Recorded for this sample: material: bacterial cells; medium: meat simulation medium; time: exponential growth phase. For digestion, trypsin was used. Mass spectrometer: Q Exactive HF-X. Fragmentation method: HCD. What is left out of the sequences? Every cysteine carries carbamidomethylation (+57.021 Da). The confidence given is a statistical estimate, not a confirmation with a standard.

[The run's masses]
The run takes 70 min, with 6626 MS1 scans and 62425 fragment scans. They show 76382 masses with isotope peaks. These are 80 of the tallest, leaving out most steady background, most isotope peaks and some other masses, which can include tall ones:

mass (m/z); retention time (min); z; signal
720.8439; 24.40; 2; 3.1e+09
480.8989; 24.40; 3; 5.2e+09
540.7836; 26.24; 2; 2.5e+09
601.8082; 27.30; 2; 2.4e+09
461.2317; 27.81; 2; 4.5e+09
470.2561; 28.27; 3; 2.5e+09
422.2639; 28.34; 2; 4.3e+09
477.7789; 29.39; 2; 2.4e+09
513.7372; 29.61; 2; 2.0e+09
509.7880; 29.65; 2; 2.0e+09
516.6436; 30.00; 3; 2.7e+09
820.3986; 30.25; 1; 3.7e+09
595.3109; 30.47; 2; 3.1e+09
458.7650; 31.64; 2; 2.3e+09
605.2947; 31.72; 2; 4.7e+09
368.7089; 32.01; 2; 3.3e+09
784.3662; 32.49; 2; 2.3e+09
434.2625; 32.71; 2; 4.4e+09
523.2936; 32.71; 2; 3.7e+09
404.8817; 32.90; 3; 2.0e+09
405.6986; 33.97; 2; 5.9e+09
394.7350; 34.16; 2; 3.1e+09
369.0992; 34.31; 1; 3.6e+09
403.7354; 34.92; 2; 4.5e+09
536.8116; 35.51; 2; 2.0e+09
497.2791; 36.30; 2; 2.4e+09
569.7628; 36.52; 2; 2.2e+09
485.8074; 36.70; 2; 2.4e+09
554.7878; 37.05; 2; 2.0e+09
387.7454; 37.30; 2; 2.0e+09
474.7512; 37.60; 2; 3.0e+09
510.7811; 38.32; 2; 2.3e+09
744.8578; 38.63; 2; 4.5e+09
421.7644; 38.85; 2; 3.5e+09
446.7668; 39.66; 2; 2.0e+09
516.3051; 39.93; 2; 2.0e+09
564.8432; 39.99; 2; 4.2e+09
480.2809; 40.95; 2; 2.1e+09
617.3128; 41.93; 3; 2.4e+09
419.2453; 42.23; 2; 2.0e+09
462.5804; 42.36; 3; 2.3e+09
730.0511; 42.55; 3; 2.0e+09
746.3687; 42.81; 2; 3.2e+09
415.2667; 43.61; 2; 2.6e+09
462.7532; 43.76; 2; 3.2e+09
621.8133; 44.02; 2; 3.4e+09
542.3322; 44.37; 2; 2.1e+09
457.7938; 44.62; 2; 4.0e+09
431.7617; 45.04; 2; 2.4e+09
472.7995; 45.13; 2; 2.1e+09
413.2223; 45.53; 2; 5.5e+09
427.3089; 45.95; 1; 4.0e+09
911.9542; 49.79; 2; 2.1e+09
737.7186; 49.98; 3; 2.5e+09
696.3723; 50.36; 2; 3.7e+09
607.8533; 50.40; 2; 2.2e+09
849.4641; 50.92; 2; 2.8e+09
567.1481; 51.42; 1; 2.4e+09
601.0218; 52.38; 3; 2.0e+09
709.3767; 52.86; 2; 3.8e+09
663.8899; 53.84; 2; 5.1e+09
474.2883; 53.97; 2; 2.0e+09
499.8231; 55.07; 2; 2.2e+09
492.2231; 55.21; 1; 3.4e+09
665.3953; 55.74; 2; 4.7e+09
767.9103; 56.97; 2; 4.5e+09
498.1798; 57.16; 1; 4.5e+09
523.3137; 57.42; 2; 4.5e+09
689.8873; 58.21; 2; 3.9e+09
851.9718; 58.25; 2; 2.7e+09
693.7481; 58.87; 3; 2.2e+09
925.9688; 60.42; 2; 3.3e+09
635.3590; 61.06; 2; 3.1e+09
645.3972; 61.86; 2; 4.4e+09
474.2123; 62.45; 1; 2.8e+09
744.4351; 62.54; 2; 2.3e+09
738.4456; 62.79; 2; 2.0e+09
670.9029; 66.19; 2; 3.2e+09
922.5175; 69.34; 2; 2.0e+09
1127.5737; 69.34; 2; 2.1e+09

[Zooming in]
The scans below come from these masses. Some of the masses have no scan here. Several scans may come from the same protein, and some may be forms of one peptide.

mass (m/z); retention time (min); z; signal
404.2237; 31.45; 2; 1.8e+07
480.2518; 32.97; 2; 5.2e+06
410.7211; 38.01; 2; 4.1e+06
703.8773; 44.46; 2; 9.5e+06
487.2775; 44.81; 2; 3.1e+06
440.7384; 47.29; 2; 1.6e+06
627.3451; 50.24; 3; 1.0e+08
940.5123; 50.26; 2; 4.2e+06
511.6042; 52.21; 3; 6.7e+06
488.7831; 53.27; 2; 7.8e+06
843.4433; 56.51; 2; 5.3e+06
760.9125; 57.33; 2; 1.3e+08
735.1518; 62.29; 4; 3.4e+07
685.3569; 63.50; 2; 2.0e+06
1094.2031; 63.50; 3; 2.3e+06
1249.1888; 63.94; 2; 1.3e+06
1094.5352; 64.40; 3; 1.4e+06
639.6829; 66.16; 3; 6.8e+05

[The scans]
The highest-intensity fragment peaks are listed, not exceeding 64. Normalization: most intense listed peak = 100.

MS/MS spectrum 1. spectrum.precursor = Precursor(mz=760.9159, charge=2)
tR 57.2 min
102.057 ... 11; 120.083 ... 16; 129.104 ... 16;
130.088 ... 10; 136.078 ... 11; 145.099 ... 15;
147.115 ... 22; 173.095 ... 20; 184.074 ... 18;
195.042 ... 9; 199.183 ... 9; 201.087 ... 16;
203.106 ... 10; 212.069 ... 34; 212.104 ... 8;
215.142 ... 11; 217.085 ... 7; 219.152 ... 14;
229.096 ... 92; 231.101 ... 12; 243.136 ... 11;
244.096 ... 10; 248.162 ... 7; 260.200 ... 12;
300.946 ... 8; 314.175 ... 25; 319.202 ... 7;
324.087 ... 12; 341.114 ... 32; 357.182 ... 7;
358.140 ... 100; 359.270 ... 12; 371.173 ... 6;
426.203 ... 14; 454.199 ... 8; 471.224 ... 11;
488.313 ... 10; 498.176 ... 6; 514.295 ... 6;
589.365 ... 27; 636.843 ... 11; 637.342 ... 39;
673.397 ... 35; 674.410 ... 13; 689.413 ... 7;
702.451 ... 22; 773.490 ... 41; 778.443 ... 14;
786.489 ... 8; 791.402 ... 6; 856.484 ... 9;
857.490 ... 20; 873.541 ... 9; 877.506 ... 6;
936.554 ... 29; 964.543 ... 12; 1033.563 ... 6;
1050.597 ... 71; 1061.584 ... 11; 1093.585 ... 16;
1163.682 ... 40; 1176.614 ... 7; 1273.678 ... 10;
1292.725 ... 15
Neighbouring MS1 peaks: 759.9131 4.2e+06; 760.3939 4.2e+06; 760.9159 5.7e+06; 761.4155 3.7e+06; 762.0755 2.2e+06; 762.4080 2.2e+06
Interpretation: NNEINYAITEVLK
Estimated probability: 0.99
Close rivals: none
Protein: DUF1827 family protein (RAK27_07470, A0AAW9K475)
Fragment assignments:
147.115 → y1
260.200 → y2
359.270 → y3
488.313 → y4
589.365 → y5
702.451 → y6
773.490 → y7
936.554 → y8
1050.597 → y9
1163.682 → y10
1292.725 → y11
229.096 → b2
358.140 → b3
471.224 → b4
129.104 → y1-H2O
130.088 → y1-NH3
1033.563 → y9-NH3
212.069 → b2-NH3
341.114 → b3-NH3
454.199 → b4-NH3
203.106 → internal TE-CO
215.142 → internal IT
231.101 → internal TE
243.136 → internal EI
244.096 → internal NE
357.182 → internal NEI
102.057 → imm E
136.078 → imm Y

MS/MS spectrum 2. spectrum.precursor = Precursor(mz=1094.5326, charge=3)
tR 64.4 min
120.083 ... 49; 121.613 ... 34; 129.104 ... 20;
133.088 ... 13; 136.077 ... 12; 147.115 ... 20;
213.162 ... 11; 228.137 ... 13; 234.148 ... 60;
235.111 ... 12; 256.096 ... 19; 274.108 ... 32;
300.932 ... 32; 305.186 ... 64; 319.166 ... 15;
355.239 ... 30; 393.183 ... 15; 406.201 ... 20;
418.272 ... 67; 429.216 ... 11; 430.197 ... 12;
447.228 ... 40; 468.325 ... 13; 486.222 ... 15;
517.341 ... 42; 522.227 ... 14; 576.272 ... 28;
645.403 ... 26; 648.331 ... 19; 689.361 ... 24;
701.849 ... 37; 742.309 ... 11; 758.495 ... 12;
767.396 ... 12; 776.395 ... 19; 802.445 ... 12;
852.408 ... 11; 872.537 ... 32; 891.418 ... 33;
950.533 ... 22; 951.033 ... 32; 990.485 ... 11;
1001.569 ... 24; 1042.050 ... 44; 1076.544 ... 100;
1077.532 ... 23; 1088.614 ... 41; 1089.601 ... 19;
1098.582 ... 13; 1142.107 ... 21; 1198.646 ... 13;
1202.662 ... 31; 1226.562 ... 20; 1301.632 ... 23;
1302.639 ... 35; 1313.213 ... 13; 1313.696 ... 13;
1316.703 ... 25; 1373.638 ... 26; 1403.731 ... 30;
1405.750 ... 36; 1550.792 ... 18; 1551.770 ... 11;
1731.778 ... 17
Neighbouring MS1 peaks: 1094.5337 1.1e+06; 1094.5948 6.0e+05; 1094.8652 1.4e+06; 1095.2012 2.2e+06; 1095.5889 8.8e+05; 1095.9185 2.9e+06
Interpretation: ASDFTGYFSHLFSN[Deamidated]GVFSNNSENLQVLASK
Estimated probability: 0.90
Close rivals: none
Protein: Baseplate upper protein immunoglobulin like domain-containing protein (RAK27_06020, A0AAW9JRI8)
Fragment assignments:
147.115 → y1
234.148 → y2
305.186 → y3
418.272 → y4
517.341 → y5
645.403 → y6
758.495 → y7
872.537 → y8
1001.569 → y9
1088.614 → y10
1202.662 → y11
1316.703 → y12
1403.731 → y13
1550.792 → y14
274.108 → b3
522.227 → b5
742.309 → b7
1226.562 → b11
1373.638 → b12
1731.778 → b16
129.104 → y1-H2O
767.396 → y14-NH3++
1076.544 → y20-NH3++
256.096 → b3-H2O
213.162 → internal VL
228.137 → internal NL
235.111 → internal FS
120.083 → imm F
136.077 → imm Y

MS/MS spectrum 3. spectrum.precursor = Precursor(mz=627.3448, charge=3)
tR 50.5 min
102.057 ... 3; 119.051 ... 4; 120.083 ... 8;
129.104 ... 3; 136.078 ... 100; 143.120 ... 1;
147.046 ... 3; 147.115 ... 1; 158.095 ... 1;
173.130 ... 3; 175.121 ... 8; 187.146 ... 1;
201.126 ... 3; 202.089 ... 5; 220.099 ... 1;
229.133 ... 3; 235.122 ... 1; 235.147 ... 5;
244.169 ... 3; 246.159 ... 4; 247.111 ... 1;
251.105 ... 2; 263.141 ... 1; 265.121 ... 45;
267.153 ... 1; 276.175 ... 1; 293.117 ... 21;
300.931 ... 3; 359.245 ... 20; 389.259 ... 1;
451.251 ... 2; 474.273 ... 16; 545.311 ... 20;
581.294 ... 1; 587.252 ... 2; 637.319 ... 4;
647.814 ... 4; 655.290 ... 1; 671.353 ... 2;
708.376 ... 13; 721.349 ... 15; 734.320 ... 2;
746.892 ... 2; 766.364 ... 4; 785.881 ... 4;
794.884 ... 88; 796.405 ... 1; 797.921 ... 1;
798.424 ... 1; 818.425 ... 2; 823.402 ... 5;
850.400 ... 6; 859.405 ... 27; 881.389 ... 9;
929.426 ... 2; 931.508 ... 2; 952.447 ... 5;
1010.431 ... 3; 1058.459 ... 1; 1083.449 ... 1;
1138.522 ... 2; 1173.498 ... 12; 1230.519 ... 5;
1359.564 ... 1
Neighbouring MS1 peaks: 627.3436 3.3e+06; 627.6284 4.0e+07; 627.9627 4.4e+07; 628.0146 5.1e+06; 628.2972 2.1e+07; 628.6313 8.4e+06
Interpretation: VYSLGQTTVIFSGAATHK
Estimated probability: 0.90
Close rivals: none
Protein: DUF1827 family protein (RAK27_07470, A0AAW9K475)
Fragment assignments:
147.115 → y1
671.353 → y7
818.425 → y8
931.508 → y9
263.141 → b2
129.104 → y1-H2O
235.147 → a2
120.083 → imm F
136.078 → imm Y
Looks chimeric with: YEFFRADEDYADIAR [z=3] - y1 175.121, y2 246.159, b2 293.117, y3 359.245, y4 474.273, y5 545.311, b4 587.252, y6 708.376, y7 823.402, b7 929.426, y8 952.447, b9 1173.498

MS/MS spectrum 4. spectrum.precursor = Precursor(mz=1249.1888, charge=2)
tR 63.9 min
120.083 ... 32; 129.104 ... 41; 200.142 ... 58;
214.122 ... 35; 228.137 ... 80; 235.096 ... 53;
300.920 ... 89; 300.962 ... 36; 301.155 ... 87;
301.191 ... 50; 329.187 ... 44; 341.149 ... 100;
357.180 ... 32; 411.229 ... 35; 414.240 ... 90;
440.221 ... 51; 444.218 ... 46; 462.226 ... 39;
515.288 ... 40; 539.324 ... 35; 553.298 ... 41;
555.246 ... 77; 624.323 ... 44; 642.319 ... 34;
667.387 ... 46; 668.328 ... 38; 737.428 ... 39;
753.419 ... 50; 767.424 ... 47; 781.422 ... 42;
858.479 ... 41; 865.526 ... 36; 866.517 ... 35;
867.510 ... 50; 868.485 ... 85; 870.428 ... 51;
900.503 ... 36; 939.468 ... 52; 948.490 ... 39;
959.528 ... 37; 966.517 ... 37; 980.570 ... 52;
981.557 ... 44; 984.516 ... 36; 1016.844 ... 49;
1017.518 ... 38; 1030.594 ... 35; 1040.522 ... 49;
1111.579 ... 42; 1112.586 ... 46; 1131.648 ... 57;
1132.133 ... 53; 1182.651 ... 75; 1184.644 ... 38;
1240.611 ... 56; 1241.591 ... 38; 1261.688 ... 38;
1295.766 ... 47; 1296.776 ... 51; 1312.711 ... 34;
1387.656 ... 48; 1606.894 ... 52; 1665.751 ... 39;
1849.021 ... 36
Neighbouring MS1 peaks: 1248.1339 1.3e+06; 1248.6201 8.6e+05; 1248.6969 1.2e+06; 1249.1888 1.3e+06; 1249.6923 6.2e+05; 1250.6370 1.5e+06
Interpretation: TTPDQVDILKAPN[Deamidated]LVEISVNLTD picked at isotope +1
Estimated probability: 0.65
Close rivals: TTPDQVDILKAPNLVEISVNLTD picked at isotope +2 0.10; anything else 0.25
Protein: DUF1827 family protein (RAK27_07470, A0AAW9K475), if the peptide is right
Fragment assignments under the best match:
235.096 → y2
462.226 → y4
642.319 → b6
870.428 → b8
1182.651 → b11
1606.894 → b15
1849.021 → b17
444.218 → y4-H2O
1261.688 → b12-H2O
959.528 → b18-H2O++

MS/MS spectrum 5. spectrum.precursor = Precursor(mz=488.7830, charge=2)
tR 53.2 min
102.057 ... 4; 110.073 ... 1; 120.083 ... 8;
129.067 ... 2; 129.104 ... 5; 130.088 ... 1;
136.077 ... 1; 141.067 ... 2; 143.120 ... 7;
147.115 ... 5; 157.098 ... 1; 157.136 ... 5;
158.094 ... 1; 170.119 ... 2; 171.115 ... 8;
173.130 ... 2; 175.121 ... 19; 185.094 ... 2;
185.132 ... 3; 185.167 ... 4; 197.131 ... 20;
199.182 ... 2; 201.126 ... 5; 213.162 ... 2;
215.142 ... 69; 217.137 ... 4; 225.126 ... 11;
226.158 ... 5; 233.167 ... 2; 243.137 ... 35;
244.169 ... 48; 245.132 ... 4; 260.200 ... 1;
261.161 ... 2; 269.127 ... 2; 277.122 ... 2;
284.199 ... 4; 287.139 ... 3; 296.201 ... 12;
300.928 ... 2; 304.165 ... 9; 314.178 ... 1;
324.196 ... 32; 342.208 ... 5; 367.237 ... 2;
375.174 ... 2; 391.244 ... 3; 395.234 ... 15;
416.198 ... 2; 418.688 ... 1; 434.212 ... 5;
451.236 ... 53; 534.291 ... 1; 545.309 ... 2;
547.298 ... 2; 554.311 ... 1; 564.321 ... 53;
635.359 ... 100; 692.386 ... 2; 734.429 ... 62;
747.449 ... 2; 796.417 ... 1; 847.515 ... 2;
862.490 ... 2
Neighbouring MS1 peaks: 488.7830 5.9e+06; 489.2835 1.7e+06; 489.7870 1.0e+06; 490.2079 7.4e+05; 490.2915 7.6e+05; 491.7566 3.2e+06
Interpretation: ELVALFER
Estimated probability: 0.99
Close rivals: none
Protein: Chorismate mutase (RAK27_03265, A0AAW9K2J4)
Fragment assignments:
175.121 → y1
304.165 → y2
451.236 → y3
564.321 → y4
635.359 → y5
734.429 → y6
847.515 → y7
243.137 → b2
342.208 → b3
158.094 → y1-NH3
287.139 → y2-NH3
434.212 → y3-NH3
547.298 → y4-NH3
225.126 → b2-H2O
324.196 → b3-H2O
395.234 → b4-H2O
102.057 → a1
215.142 → a2
143.120 → internal VA-CO
157.136 → internal AL-CO
171.115 → internal VA
185.132 → internal AL
185.167 → internal LV-CO
213.162 → internal LV
233.167 → internal LF-CO
261.161 → internal LF
277.122 → internal FE
284.199 → internal LVA
120.083 → imm F

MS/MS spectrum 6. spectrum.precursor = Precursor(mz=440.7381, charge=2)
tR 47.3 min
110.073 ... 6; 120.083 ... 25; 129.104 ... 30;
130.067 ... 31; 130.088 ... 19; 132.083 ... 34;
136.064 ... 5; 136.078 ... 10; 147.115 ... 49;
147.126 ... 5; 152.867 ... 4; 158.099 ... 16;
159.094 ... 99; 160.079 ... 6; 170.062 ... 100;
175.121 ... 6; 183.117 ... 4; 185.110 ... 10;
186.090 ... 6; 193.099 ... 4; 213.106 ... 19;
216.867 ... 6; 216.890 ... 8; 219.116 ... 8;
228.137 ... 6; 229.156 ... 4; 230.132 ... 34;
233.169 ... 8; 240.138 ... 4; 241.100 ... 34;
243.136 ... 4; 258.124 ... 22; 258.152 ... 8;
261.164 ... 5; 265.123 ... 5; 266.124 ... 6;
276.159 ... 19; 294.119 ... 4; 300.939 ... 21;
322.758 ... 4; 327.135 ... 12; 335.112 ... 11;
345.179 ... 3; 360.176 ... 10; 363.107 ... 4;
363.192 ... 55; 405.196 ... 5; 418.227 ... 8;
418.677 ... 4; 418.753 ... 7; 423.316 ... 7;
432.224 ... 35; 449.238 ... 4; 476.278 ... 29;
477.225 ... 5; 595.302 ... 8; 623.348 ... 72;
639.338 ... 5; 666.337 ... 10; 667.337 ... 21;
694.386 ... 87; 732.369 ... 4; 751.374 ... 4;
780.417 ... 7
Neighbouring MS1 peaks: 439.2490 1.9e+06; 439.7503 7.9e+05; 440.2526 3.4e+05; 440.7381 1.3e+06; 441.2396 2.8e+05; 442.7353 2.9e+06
Interpretation: WAFISEK
Estimated probability: 0.99
Close rivals: none
Protein: PadR family transcriptional regulator (RAK27_07145, A0AAW9JPP5)
Fragment assignments:
147.115 → y1
276.159 → y2
363.192 → y3
476.278 → y4
623.348 → y5
694.386 → y6
258.124 → b2
405.196 → b3
129.104 → y1-H2O
130.088 → y1-NH3
345.179 → y3-H2O
230.132 → a2
432.224 → precursor-NH3++
219.116 → internal AF
233.169 → internal FI-CO
261.164 → internal FI
120.083 → imm F
159.094 → imm W

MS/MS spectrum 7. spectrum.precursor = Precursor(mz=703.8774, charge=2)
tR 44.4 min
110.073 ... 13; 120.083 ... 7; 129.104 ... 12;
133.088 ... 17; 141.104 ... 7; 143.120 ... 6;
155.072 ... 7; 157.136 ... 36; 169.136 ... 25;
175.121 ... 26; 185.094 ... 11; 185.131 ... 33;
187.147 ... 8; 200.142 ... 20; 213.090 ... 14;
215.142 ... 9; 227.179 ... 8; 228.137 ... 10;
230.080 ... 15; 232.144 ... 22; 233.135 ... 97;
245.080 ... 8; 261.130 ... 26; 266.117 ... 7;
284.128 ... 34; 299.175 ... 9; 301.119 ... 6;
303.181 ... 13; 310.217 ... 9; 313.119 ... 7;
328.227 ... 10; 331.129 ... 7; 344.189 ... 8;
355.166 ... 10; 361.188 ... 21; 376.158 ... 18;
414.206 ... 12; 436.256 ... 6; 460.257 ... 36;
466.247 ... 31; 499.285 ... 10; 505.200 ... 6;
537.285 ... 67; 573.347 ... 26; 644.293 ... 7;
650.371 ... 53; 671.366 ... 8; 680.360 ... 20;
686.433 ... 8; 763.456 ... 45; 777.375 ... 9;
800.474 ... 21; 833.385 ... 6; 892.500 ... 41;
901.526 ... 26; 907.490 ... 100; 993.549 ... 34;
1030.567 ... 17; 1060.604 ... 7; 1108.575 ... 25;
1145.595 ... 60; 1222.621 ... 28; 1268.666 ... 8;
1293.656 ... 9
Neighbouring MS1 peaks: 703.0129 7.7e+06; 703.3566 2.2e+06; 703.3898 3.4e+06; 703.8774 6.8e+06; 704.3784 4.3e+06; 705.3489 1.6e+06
Interpretation: LANDTELLAYQR
Estimated probability: 0.99
Close rivals: none
Protein: TetR/AcrR family transcriptional regulator (RAK27_11640, A0AAW9K0B7)
Fragment assignments:
175.121 → y1
303.181 → y2
466.247 → y3
537.285 → y4
650.371 → y5
763.456 → y6
892.500 → y7
993.549 → y8
1108.575 → y9
1222.621 → y10
1293.656 → y11
185.131 → b2
299.175 → b3
414.206 → b4
644.293 → b6
157.136 → a2
301.119 → internal AND
313.119 → internal NDT-H2O
331.129 → internal NDT
344.189 → internal TEL

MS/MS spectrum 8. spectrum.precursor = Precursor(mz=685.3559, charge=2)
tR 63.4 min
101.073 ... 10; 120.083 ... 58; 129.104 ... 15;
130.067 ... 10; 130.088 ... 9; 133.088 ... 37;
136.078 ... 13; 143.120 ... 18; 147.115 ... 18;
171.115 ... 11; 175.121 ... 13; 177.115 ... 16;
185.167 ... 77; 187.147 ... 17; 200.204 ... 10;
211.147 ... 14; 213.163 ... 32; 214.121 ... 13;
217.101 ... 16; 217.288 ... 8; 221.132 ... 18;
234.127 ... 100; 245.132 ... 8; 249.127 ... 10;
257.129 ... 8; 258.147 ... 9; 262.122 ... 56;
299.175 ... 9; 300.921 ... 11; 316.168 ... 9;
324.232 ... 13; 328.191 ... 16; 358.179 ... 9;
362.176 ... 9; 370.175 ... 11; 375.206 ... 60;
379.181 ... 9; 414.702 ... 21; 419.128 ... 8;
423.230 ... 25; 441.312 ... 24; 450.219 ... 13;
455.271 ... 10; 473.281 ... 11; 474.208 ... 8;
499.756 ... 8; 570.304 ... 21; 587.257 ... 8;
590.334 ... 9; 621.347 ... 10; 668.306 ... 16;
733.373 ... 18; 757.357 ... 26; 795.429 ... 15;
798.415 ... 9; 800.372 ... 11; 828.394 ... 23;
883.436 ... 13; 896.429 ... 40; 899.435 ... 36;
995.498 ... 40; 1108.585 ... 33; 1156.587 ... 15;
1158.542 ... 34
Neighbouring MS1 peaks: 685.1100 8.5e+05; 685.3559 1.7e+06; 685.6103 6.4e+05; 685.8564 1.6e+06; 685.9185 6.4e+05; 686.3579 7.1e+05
Interpretation: NFLVYYFFEK
Estimated probability: 0.99
Close rivals: none
Protein: Helix-turn-helix domain-containing protein (RAK27_11600, A0AAW9JS27)
Fragment assignments:
147.115 → y1
423.230 → y3
570.304 → y4
733.373 → y5
896.429 → y6
995.498 → y7
1108.585 → y8
262.122 → b2
375.206 → b3
129.104 → y1-H2O
130.088 → y1-NH3
258.147 → y2-H2O
358.179 → b3-NH3
234.127 → a2
474.208 → internal YYF
587.257 → internal YFFE
120.083 → imm F
136.078 → imm Y

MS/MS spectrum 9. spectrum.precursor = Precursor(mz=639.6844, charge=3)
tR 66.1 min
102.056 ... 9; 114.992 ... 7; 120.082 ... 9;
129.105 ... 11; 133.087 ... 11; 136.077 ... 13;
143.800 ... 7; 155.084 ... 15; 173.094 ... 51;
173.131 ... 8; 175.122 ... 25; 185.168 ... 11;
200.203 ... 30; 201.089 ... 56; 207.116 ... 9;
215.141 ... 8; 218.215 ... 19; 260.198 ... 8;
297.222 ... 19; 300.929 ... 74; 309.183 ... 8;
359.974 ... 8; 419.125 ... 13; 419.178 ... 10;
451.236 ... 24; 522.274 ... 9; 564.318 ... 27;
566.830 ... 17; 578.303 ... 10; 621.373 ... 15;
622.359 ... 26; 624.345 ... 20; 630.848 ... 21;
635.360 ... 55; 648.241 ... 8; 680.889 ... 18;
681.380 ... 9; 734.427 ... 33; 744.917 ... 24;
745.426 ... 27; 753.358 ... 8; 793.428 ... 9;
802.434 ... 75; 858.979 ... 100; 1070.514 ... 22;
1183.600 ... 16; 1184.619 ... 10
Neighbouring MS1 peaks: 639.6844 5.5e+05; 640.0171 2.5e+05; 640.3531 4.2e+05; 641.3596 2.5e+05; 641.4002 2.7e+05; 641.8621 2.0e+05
Relative to scan 5, this peptide measures about 940.48 Da heavier. The peaks in common include scan 5's y1, y3, y4, y5 and y6. Shifted by that mass: that scan's b2 to 1183.600 (b10 here).
Interpretation: AEIDQIDRELVALFER
Estimated probability: 0.99
Close rivals: none
Protein: Chorismate mutase (RAK27_03265, A0AAW9K2J4)
Fragment assignments:
175.122 → y1
451.236 → y3
564.318 → y4
635.360 → y5
734.427 → y6
566.830 → y9++
624.345 → y10++
680.889 → y11++
744.917 → y12++
802.434 → y13++
858.979 → y14++
201.089 → b2
1070.514 → b9
1183.600 → b10
309.183 → y5-H2O++
793.428 → y13-H2O++
173.094 → a2
102.056 → imm E
120.082 → imm F

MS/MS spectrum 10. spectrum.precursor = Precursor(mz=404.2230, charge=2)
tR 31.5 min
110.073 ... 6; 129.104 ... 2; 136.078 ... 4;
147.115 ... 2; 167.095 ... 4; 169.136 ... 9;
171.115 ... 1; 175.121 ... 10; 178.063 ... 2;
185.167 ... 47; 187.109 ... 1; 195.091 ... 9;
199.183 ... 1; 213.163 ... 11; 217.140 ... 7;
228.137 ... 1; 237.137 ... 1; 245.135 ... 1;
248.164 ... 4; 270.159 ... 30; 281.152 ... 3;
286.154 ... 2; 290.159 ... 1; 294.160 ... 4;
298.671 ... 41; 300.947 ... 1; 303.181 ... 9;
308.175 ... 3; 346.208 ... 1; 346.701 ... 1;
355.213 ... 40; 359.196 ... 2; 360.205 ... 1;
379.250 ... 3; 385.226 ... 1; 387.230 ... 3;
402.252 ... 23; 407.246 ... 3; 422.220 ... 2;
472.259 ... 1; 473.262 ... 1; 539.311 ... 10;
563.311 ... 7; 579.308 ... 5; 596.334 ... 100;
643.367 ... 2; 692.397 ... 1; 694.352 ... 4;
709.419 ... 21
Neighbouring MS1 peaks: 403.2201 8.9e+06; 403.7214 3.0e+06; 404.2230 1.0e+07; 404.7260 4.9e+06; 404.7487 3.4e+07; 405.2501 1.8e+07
Interpretation: LMSVETK
Estimated probability: 0.90
Close rivals: none
Protein: Baseplate upper protein immunoglobulin like domain-containing protein (RAK27_06020, A0AAW9JRI8)
Fragment assignments:
147.115 → y1
248.164 → y2
563.311 → y5
694.352 → y6
245.135 → b2
129.104 → y1-H2O
359.196 → y3-H2O
217.140 → a2

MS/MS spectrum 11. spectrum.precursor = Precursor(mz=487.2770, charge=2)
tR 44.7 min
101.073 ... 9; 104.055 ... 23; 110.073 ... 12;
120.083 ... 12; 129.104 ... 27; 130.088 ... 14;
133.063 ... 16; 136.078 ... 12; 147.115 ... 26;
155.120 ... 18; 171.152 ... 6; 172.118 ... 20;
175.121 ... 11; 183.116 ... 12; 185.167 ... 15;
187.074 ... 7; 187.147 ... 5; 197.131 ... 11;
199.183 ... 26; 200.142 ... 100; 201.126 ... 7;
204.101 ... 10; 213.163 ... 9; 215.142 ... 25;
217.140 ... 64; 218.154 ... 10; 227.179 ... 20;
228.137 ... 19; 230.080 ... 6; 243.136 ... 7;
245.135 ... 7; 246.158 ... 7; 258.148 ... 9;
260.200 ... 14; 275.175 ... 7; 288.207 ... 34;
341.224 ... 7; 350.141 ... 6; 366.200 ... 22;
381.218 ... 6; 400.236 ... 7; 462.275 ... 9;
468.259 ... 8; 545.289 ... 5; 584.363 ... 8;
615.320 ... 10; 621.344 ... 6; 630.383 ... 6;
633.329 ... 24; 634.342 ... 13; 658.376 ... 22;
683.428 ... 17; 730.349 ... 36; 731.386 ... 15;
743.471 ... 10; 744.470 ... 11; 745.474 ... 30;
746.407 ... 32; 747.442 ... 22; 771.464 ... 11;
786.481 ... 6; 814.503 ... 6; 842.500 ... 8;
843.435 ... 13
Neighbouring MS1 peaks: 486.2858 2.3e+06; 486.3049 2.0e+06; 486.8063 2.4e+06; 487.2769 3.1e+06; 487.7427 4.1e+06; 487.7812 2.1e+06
Interpretation: INIEESIR
Estimated probability: 0.60
Close rivals: anything else 0.40
Protein: Ribose-phosphate pyrophosphokinase (prs, A0AAW9JZW1), if the peptide is right
Fragment assignments:
175.121 → y1
288.207 → y2
633.329 → y5
746.407 → y6
228.137 → b2
341.224 → b3
615.320 → y5-H2O
843.435 → y7-NH3
200.142 → a2

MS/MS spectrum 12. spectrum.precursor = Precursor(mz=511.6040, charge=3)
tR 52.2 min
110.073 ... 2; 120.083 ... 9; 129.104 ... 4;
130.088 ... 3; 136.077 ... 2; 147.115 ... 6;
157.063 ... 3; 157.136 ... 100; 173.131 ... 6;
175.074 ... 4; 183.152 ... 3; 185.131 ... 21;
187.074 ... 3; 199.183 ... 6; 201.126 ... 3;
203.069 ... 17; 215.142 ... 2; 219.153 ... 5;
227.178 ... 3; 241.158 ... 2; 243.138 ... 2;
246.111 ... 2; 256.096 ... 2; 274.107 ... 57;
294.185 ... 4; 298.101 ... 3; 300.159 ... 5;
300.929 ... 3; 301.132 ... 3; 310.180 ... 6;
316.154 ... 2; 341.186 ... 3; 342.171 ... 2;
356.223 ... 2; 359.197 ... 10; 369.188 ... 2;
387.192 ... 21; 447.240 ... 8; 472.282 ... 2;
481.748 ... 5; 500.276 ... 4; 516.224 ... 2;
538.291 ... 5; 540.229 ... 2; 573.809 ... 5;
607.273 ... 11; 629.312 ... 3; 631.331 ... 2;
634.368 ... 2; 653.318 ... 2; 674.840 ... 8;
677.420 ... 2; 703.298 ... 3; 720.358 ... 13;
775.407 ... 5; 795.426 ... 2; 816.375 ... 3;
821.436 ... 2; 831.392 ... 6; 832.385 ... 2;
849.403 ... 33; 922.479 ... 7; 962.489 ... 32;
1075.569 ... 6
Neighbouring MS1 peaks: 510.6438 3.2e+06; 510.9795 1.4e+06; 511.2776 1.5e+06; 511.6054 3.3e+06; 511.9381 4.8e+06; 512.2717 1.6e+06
Interpretation: AISDALIELCHYK
Estimated probability: 0.99
Close rivals: none
Protein: TetR/AcrR family transcriptional regulator (RAK27_11640, A0AAW9K0B7)
Fragment assignments:
147.115 → y1
310.180 → y2
447.240 → y3
607.273 → y4
720.358 → y5
849.403 → y6
962.489 → y7
481.748 → y7++
1075.569 → y8
538.291 → y8++
573.809 → y9++
674.840 → y11++
185.131 → b2
387.192 → b4
129.104 → y1-H2O
130.088 → y1-NH3
831.392 → y6-H2O
157.136 → a2
359.197 → a4
173.131 → internal IS-CO
175.074 → internal SD-CO
187.074 → internal DA
199.183 → internal LI-CO
201.126 → internal IS
203.069 → internal SD
215.142 → internal IE-CO
227.178 → internal LI
243.138 → internal IE
256.096 → internal SDA-H2O
274.107 → internal SDA
298.101 → internal CH
300.159 → internal DAL
301.132 → internal HY
316.154 → internal ISD
356.223 → internal LIE
540.229 → internal ELCH
110.073 → imm H
136.077 → imm Y

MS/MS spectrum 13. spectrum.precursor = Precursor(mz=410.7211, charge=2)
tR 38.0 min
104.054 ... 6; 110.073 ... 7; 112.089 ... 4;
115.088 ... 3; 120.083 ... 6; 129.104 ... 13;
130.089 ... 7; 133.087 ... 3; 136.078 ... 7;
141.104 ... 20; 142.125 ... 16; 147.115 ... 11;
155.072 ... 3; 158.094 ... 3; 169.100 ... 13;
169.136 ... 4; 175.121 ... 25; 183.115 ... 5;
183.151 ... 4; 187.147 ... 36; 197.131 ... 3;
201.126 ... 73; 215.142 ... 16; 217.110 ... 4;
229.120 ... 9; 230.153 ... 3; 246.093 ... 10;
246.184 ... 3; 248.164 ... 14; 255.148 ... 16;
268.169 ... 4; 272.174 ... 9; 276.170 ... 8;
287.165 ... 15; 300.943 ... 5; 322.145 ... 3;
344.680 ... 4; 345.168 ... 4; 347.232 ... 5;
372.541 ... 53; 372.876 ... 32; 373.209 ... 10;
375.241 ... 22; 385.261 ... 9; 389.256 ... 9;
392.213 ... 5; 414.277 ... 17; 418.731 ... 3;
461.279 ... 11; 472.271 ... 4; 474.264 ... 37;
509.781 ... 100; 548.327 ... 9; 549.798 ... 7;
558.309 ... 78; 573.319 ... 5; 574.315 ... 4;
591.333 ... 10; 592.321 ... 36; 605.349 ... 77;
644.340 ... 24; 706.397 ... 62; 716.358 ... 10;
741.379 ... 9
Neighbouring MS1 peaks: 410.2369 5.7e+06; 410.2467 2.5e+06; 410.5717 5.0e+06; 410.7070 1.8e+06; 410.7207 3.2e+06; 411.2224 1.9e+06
Interpretation: DLMNVTK
Estimated probability: 0.98
Close rivals: none
Protein: Chorismate mutase (RAK27_03265, A0AAW9K2J4)
Fragment assignments:
147.115 → y1
248.164 → y2
347.232 → y3
461.279 → y4
592.321 → y5
229.120 → b2
129.104 → y1-H2O
130.089 → y1-NH3
230.153 → y2-H2O
574.315 → y5-H2O
201.126 → a2
104.054 → imm M

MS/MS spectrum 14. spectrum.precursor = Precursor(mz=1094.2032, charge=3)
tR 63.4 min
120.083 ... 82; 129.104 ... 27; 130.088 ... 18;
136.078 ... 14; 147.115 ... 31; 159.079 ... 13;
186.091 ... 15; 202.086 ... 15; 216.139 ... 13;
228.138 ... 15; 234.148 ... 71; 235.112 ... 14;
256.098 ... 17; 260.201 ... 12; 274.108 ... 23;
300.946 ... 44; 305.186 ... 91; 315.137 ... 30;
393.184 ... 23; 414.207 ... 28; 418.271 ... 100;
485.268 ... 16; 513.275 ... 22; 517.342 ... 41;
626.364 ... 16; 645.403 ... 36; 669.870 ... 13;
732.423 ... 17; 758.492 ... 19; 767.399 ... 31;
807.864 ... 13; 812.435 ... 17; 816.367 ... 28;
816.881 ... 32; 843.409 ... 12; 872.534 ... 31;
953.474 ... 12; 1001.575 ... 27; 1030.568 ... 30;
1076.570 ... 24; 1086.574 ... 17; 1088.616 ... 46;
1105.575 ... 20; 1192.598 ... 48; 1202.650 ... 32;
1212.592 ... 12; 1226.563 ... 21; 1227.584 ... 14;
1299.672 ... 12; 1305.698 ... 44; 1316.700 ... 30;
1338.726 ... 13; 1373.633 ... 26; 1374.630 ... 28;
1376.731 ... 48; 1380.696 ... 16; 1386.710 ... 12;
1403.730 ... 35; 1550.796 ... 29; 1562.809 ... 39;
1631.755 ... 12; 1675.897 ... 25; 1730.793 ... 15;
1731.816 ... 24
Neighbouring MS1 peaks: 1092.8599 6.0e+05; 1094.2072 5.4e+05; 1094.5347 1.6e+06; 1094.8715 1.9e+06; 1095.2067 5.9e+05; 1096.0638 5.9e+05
Compared with scan 2, the neutral mass is about 0.99 Da lighter. Recurring here: scan 2's y7, y8, y9, y10, y11, y12, y13 and y14. Shifted by that mass: scan 2's b16 to 1730.793.
Interpretation: ASDFTGYFSHLFSNGVFSNNSENLQVLASK
Estimated probability: 0.99
Close rivals: none
Protein: Baseplate upper protein immunoglobulin like domain-containing protein (RAK27_06020, A0AAW9JRI8)
Fragment assignments:
147.115 → y1
234.148 → y2
305.186 → y3
418.271 → y4
517.342 → y5
645.403 → y6
758.492 → y7
872.534 → y8
1001.575 → y9
1088.616 → y10
1202.650 → y11
1316.700 → y12
1403.730 → y13
1550.796 → y14
159.079 → b2
274.108 → b3
1226.563 → b11
1373.633 → b12
816.367 → b15++
1730.793 → b16
129.104 → y1-H2O
130.088 → y1-NH3
216.139 → y2-H2O
1299.672 → y12-NH3
1386.710 → y13-NH3
767.399 → y14-NH3++
256.098 → b3-H2O
807.864 → b15-NH3++
202.086 → internal SN
228.138 → internal NL
235.112 → internal FS
120.083 → imm F
136.078 → imm Y
1374.630 → b12 13C

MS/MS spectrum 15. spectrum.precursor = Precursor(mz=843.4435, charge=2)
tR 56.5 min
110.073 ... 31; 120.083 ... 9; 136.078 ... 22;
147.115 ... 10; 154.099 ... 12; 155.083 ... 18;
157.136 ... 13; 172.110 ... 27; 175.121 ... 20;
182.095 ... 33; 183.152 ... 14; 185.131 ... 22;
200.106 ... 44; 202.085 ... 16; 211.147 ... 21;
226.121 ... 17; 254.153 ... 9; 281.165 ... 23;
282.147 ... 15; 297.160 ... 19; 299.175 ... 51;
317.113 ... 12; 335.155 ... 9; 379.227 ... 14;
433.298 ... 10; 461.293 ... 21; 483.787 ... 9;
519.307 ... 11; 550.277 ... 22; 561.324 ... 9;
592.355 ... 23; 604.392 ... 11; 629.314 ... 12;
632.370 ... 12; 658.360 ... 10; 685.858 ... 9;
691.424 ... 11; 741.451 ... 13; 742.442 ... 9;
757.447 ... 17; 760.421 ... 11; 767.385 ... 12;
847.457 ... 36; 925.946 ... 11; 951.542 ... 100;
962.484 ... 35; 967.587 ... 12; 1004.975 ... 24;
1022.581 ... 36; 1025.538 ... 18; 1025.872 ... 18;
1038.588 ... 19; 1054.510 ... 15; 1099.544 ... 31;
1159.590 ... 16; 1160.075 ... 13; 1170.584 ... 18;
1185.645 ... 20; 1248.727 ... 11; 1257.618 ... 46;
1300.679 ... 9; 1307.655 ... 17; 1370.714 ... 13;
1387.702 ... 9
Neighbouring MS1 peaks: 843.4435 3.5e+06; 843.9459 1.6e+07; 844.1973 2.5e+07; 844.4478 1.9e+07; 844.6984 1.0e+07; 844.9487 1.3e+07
Interpretation: LANSDYAPYVGQLFK
Estimated probability: 0.99
Close rivals: none
Protein: Chorismate mutase (RAK27_03265, A0AAW9K2J4)
Fragment assignments:
147.115 → y1
592.355 → y5
691.424 → y6
951.542 → y8
1022.581 → y9
1185.645 → y10
1300.679 → y11
1387.702 → y12
185.131 → b2
299.175 → b3
281.165 → b3-H2O
282.147 → b3-NH3
157.136 → a2
317.113 → internal NSD
658.360 → internal PYVGQL
120.083 → imm F
136.078 → imm Y

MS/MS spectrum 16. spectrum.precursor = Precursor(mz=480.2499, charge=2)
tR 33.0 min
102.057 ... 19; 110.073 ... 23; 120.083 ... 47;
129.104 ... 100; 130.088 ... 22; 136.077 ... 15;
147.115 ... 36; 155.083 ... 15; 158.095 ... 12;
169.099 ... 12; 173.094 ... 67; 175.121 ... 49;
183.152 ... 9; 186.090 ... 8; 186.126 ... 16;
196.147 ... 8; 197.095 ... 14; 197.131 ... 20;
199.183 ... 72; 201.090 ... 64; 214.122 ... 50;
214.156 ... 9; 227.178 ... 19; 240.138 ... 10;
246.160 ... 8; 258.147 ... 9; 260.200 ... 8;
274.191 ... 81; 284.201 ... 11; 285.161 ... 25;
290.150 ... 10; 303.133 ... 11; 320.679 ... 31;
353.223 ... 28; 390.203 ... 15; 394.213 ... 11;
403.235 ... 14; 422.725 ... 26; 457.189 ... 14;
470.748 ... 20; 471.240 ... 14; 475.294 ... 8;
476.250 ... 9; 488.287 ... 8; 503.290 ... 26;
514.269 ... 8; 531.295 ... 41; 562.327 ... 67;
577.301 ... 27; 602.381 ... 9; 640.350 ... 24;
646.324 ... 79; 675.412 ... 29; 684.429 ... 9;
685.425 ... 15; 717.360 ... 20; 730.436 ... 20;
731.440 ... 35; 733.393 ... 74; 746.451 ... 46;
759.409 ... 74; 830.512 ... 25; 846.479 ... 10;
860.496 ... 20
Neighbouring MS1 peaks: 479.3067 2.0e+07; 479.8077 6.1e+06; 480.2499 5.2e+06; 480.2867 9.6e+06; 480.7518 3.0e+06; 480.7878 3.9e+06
Interpretation: AEIDQIDR
Estimated probability: 0.99
Close rivals: none
Protein: Chorismate mutase (RAK27_03265, A0AAW9K2J4)
Fragment assignments:
175.121 → y1
290.150 → y2
403.235 → y3
531.295 → y4
646.324 → y5
759.409 → y6
201.090 → b2
158.095 → y1-NH3
514.269 → y4-NH3
173.094 → a2
471.240 → precursor-H2O++
102.057 → imm E
Looks chimeric with: VNAISSGAIK [z=2] - y1 147.115, b2 214.122, y2 260.200, b3 285.161, y5 475.294, y6 562.327, y7 675.412, y8 746.451, y9 860.496

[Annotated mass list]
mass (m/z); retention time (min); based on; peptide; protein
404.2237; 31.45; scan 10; LMSVETK; Baseplate upper protein immunoglobulin like domain-containing protein (A0AAW9JRI8)
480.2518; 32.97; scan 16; AEIDQIDR; Chorismate mutase (A0AAW9K2J4)
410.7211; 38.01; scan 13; DLMNVTK; Chorismate mutase (A0AAW9K2J4)
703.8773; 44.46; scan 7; LANDTELLAYQR; TetR/AcrR family transcriptional regulator (A0AAW9K0B7)
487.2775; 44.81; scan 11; INIEESIR (uncertain); prs, if the peptide is right
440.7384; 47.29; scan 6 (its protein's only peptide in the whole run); WAFISEK; PadR family transcriptional regulator (A0AAW9JPP5) (rests on one peptide)
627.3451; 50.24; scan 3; VYSLGQTTVIFSGAATHK; DUF1827 family protein (A0AAW9K475)
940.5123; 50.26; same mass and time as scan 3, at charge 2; VYSLGQTTVIFSGAATHK; DUF1827 family protein (A0AAW9K475)
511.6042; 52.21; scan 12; AISDALIELCHYK; TetR/AcrR family transcriptional regulator (A0AAW9K0B7)
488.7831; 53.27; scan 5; ELVALFER; Chorismate mutase (A0AAW9K2J4)
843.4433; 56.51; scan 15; LANSDYAPYVGQLFK; Chorismate mutase (A0AAW9K2J4)
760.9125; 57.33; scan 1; NNEINYAITEVLK; DUF1827 family protein (A0AAW9K475)
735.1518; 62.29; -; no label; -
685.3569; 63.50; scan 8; NFLVYYFFEK; Helix-turn-helix domain-containing protein (A0AAW9JS27)
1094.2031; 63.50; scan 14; ASDFTGYFSHLFSNGVFSNNSENLQVLASK; Baseplate upper protein immunoglobulin like domain-containing protein (A0AAW9JRI8)
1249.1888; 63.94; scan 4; TTPDQVDILKAPN[Deamidated]LVEISVNLTD picked at isotope +1 (uncertain); DUF1827 family protein (A0AAW9K475), if the peptide is right
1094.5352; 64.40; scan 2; ASDFTGYFSHLFSN[Deamidated]GVFSNNSENLQVLASK; Baseplate upper protein immunoglobulin like domain-containing protein (A0AAW9JRI8)
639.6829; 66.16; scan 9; AEIDQIDRELVALFER; Chorismate mutase (A0AAW9K2J4)

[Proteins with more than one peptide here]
- Scans 1 and 3: 2 peptides of DUF1827 family protein (RAK27_07470, A0AAW9K475). These scans cover residues 28-45 and 58-70 of its 93 residues. Scan 4 may belong here too.
- Scans 2, 10 and 14: 2 peptides of Baseplate upper protein immunoglobulin like domain-containing protein (RAK27_06020, A0AAW9JRI8). These scans cover residues 18-47 and 101-107 of its 327 residues.
- Scans 5, 9, 13, 15 and 16: 5 peptides of Chorismate mutase (RAK27_03265, A0AAW9K2J4). These scans cover residues 7-22 and 58-79 of its 91 residues.
- Scans 7 and 12: 2 peptides of TetR/AcrR family transcriptional regulator (RAK27_11640, A0AAW9K0B7). These scans cover residues 10-22 and 171-182 of its 186 residues.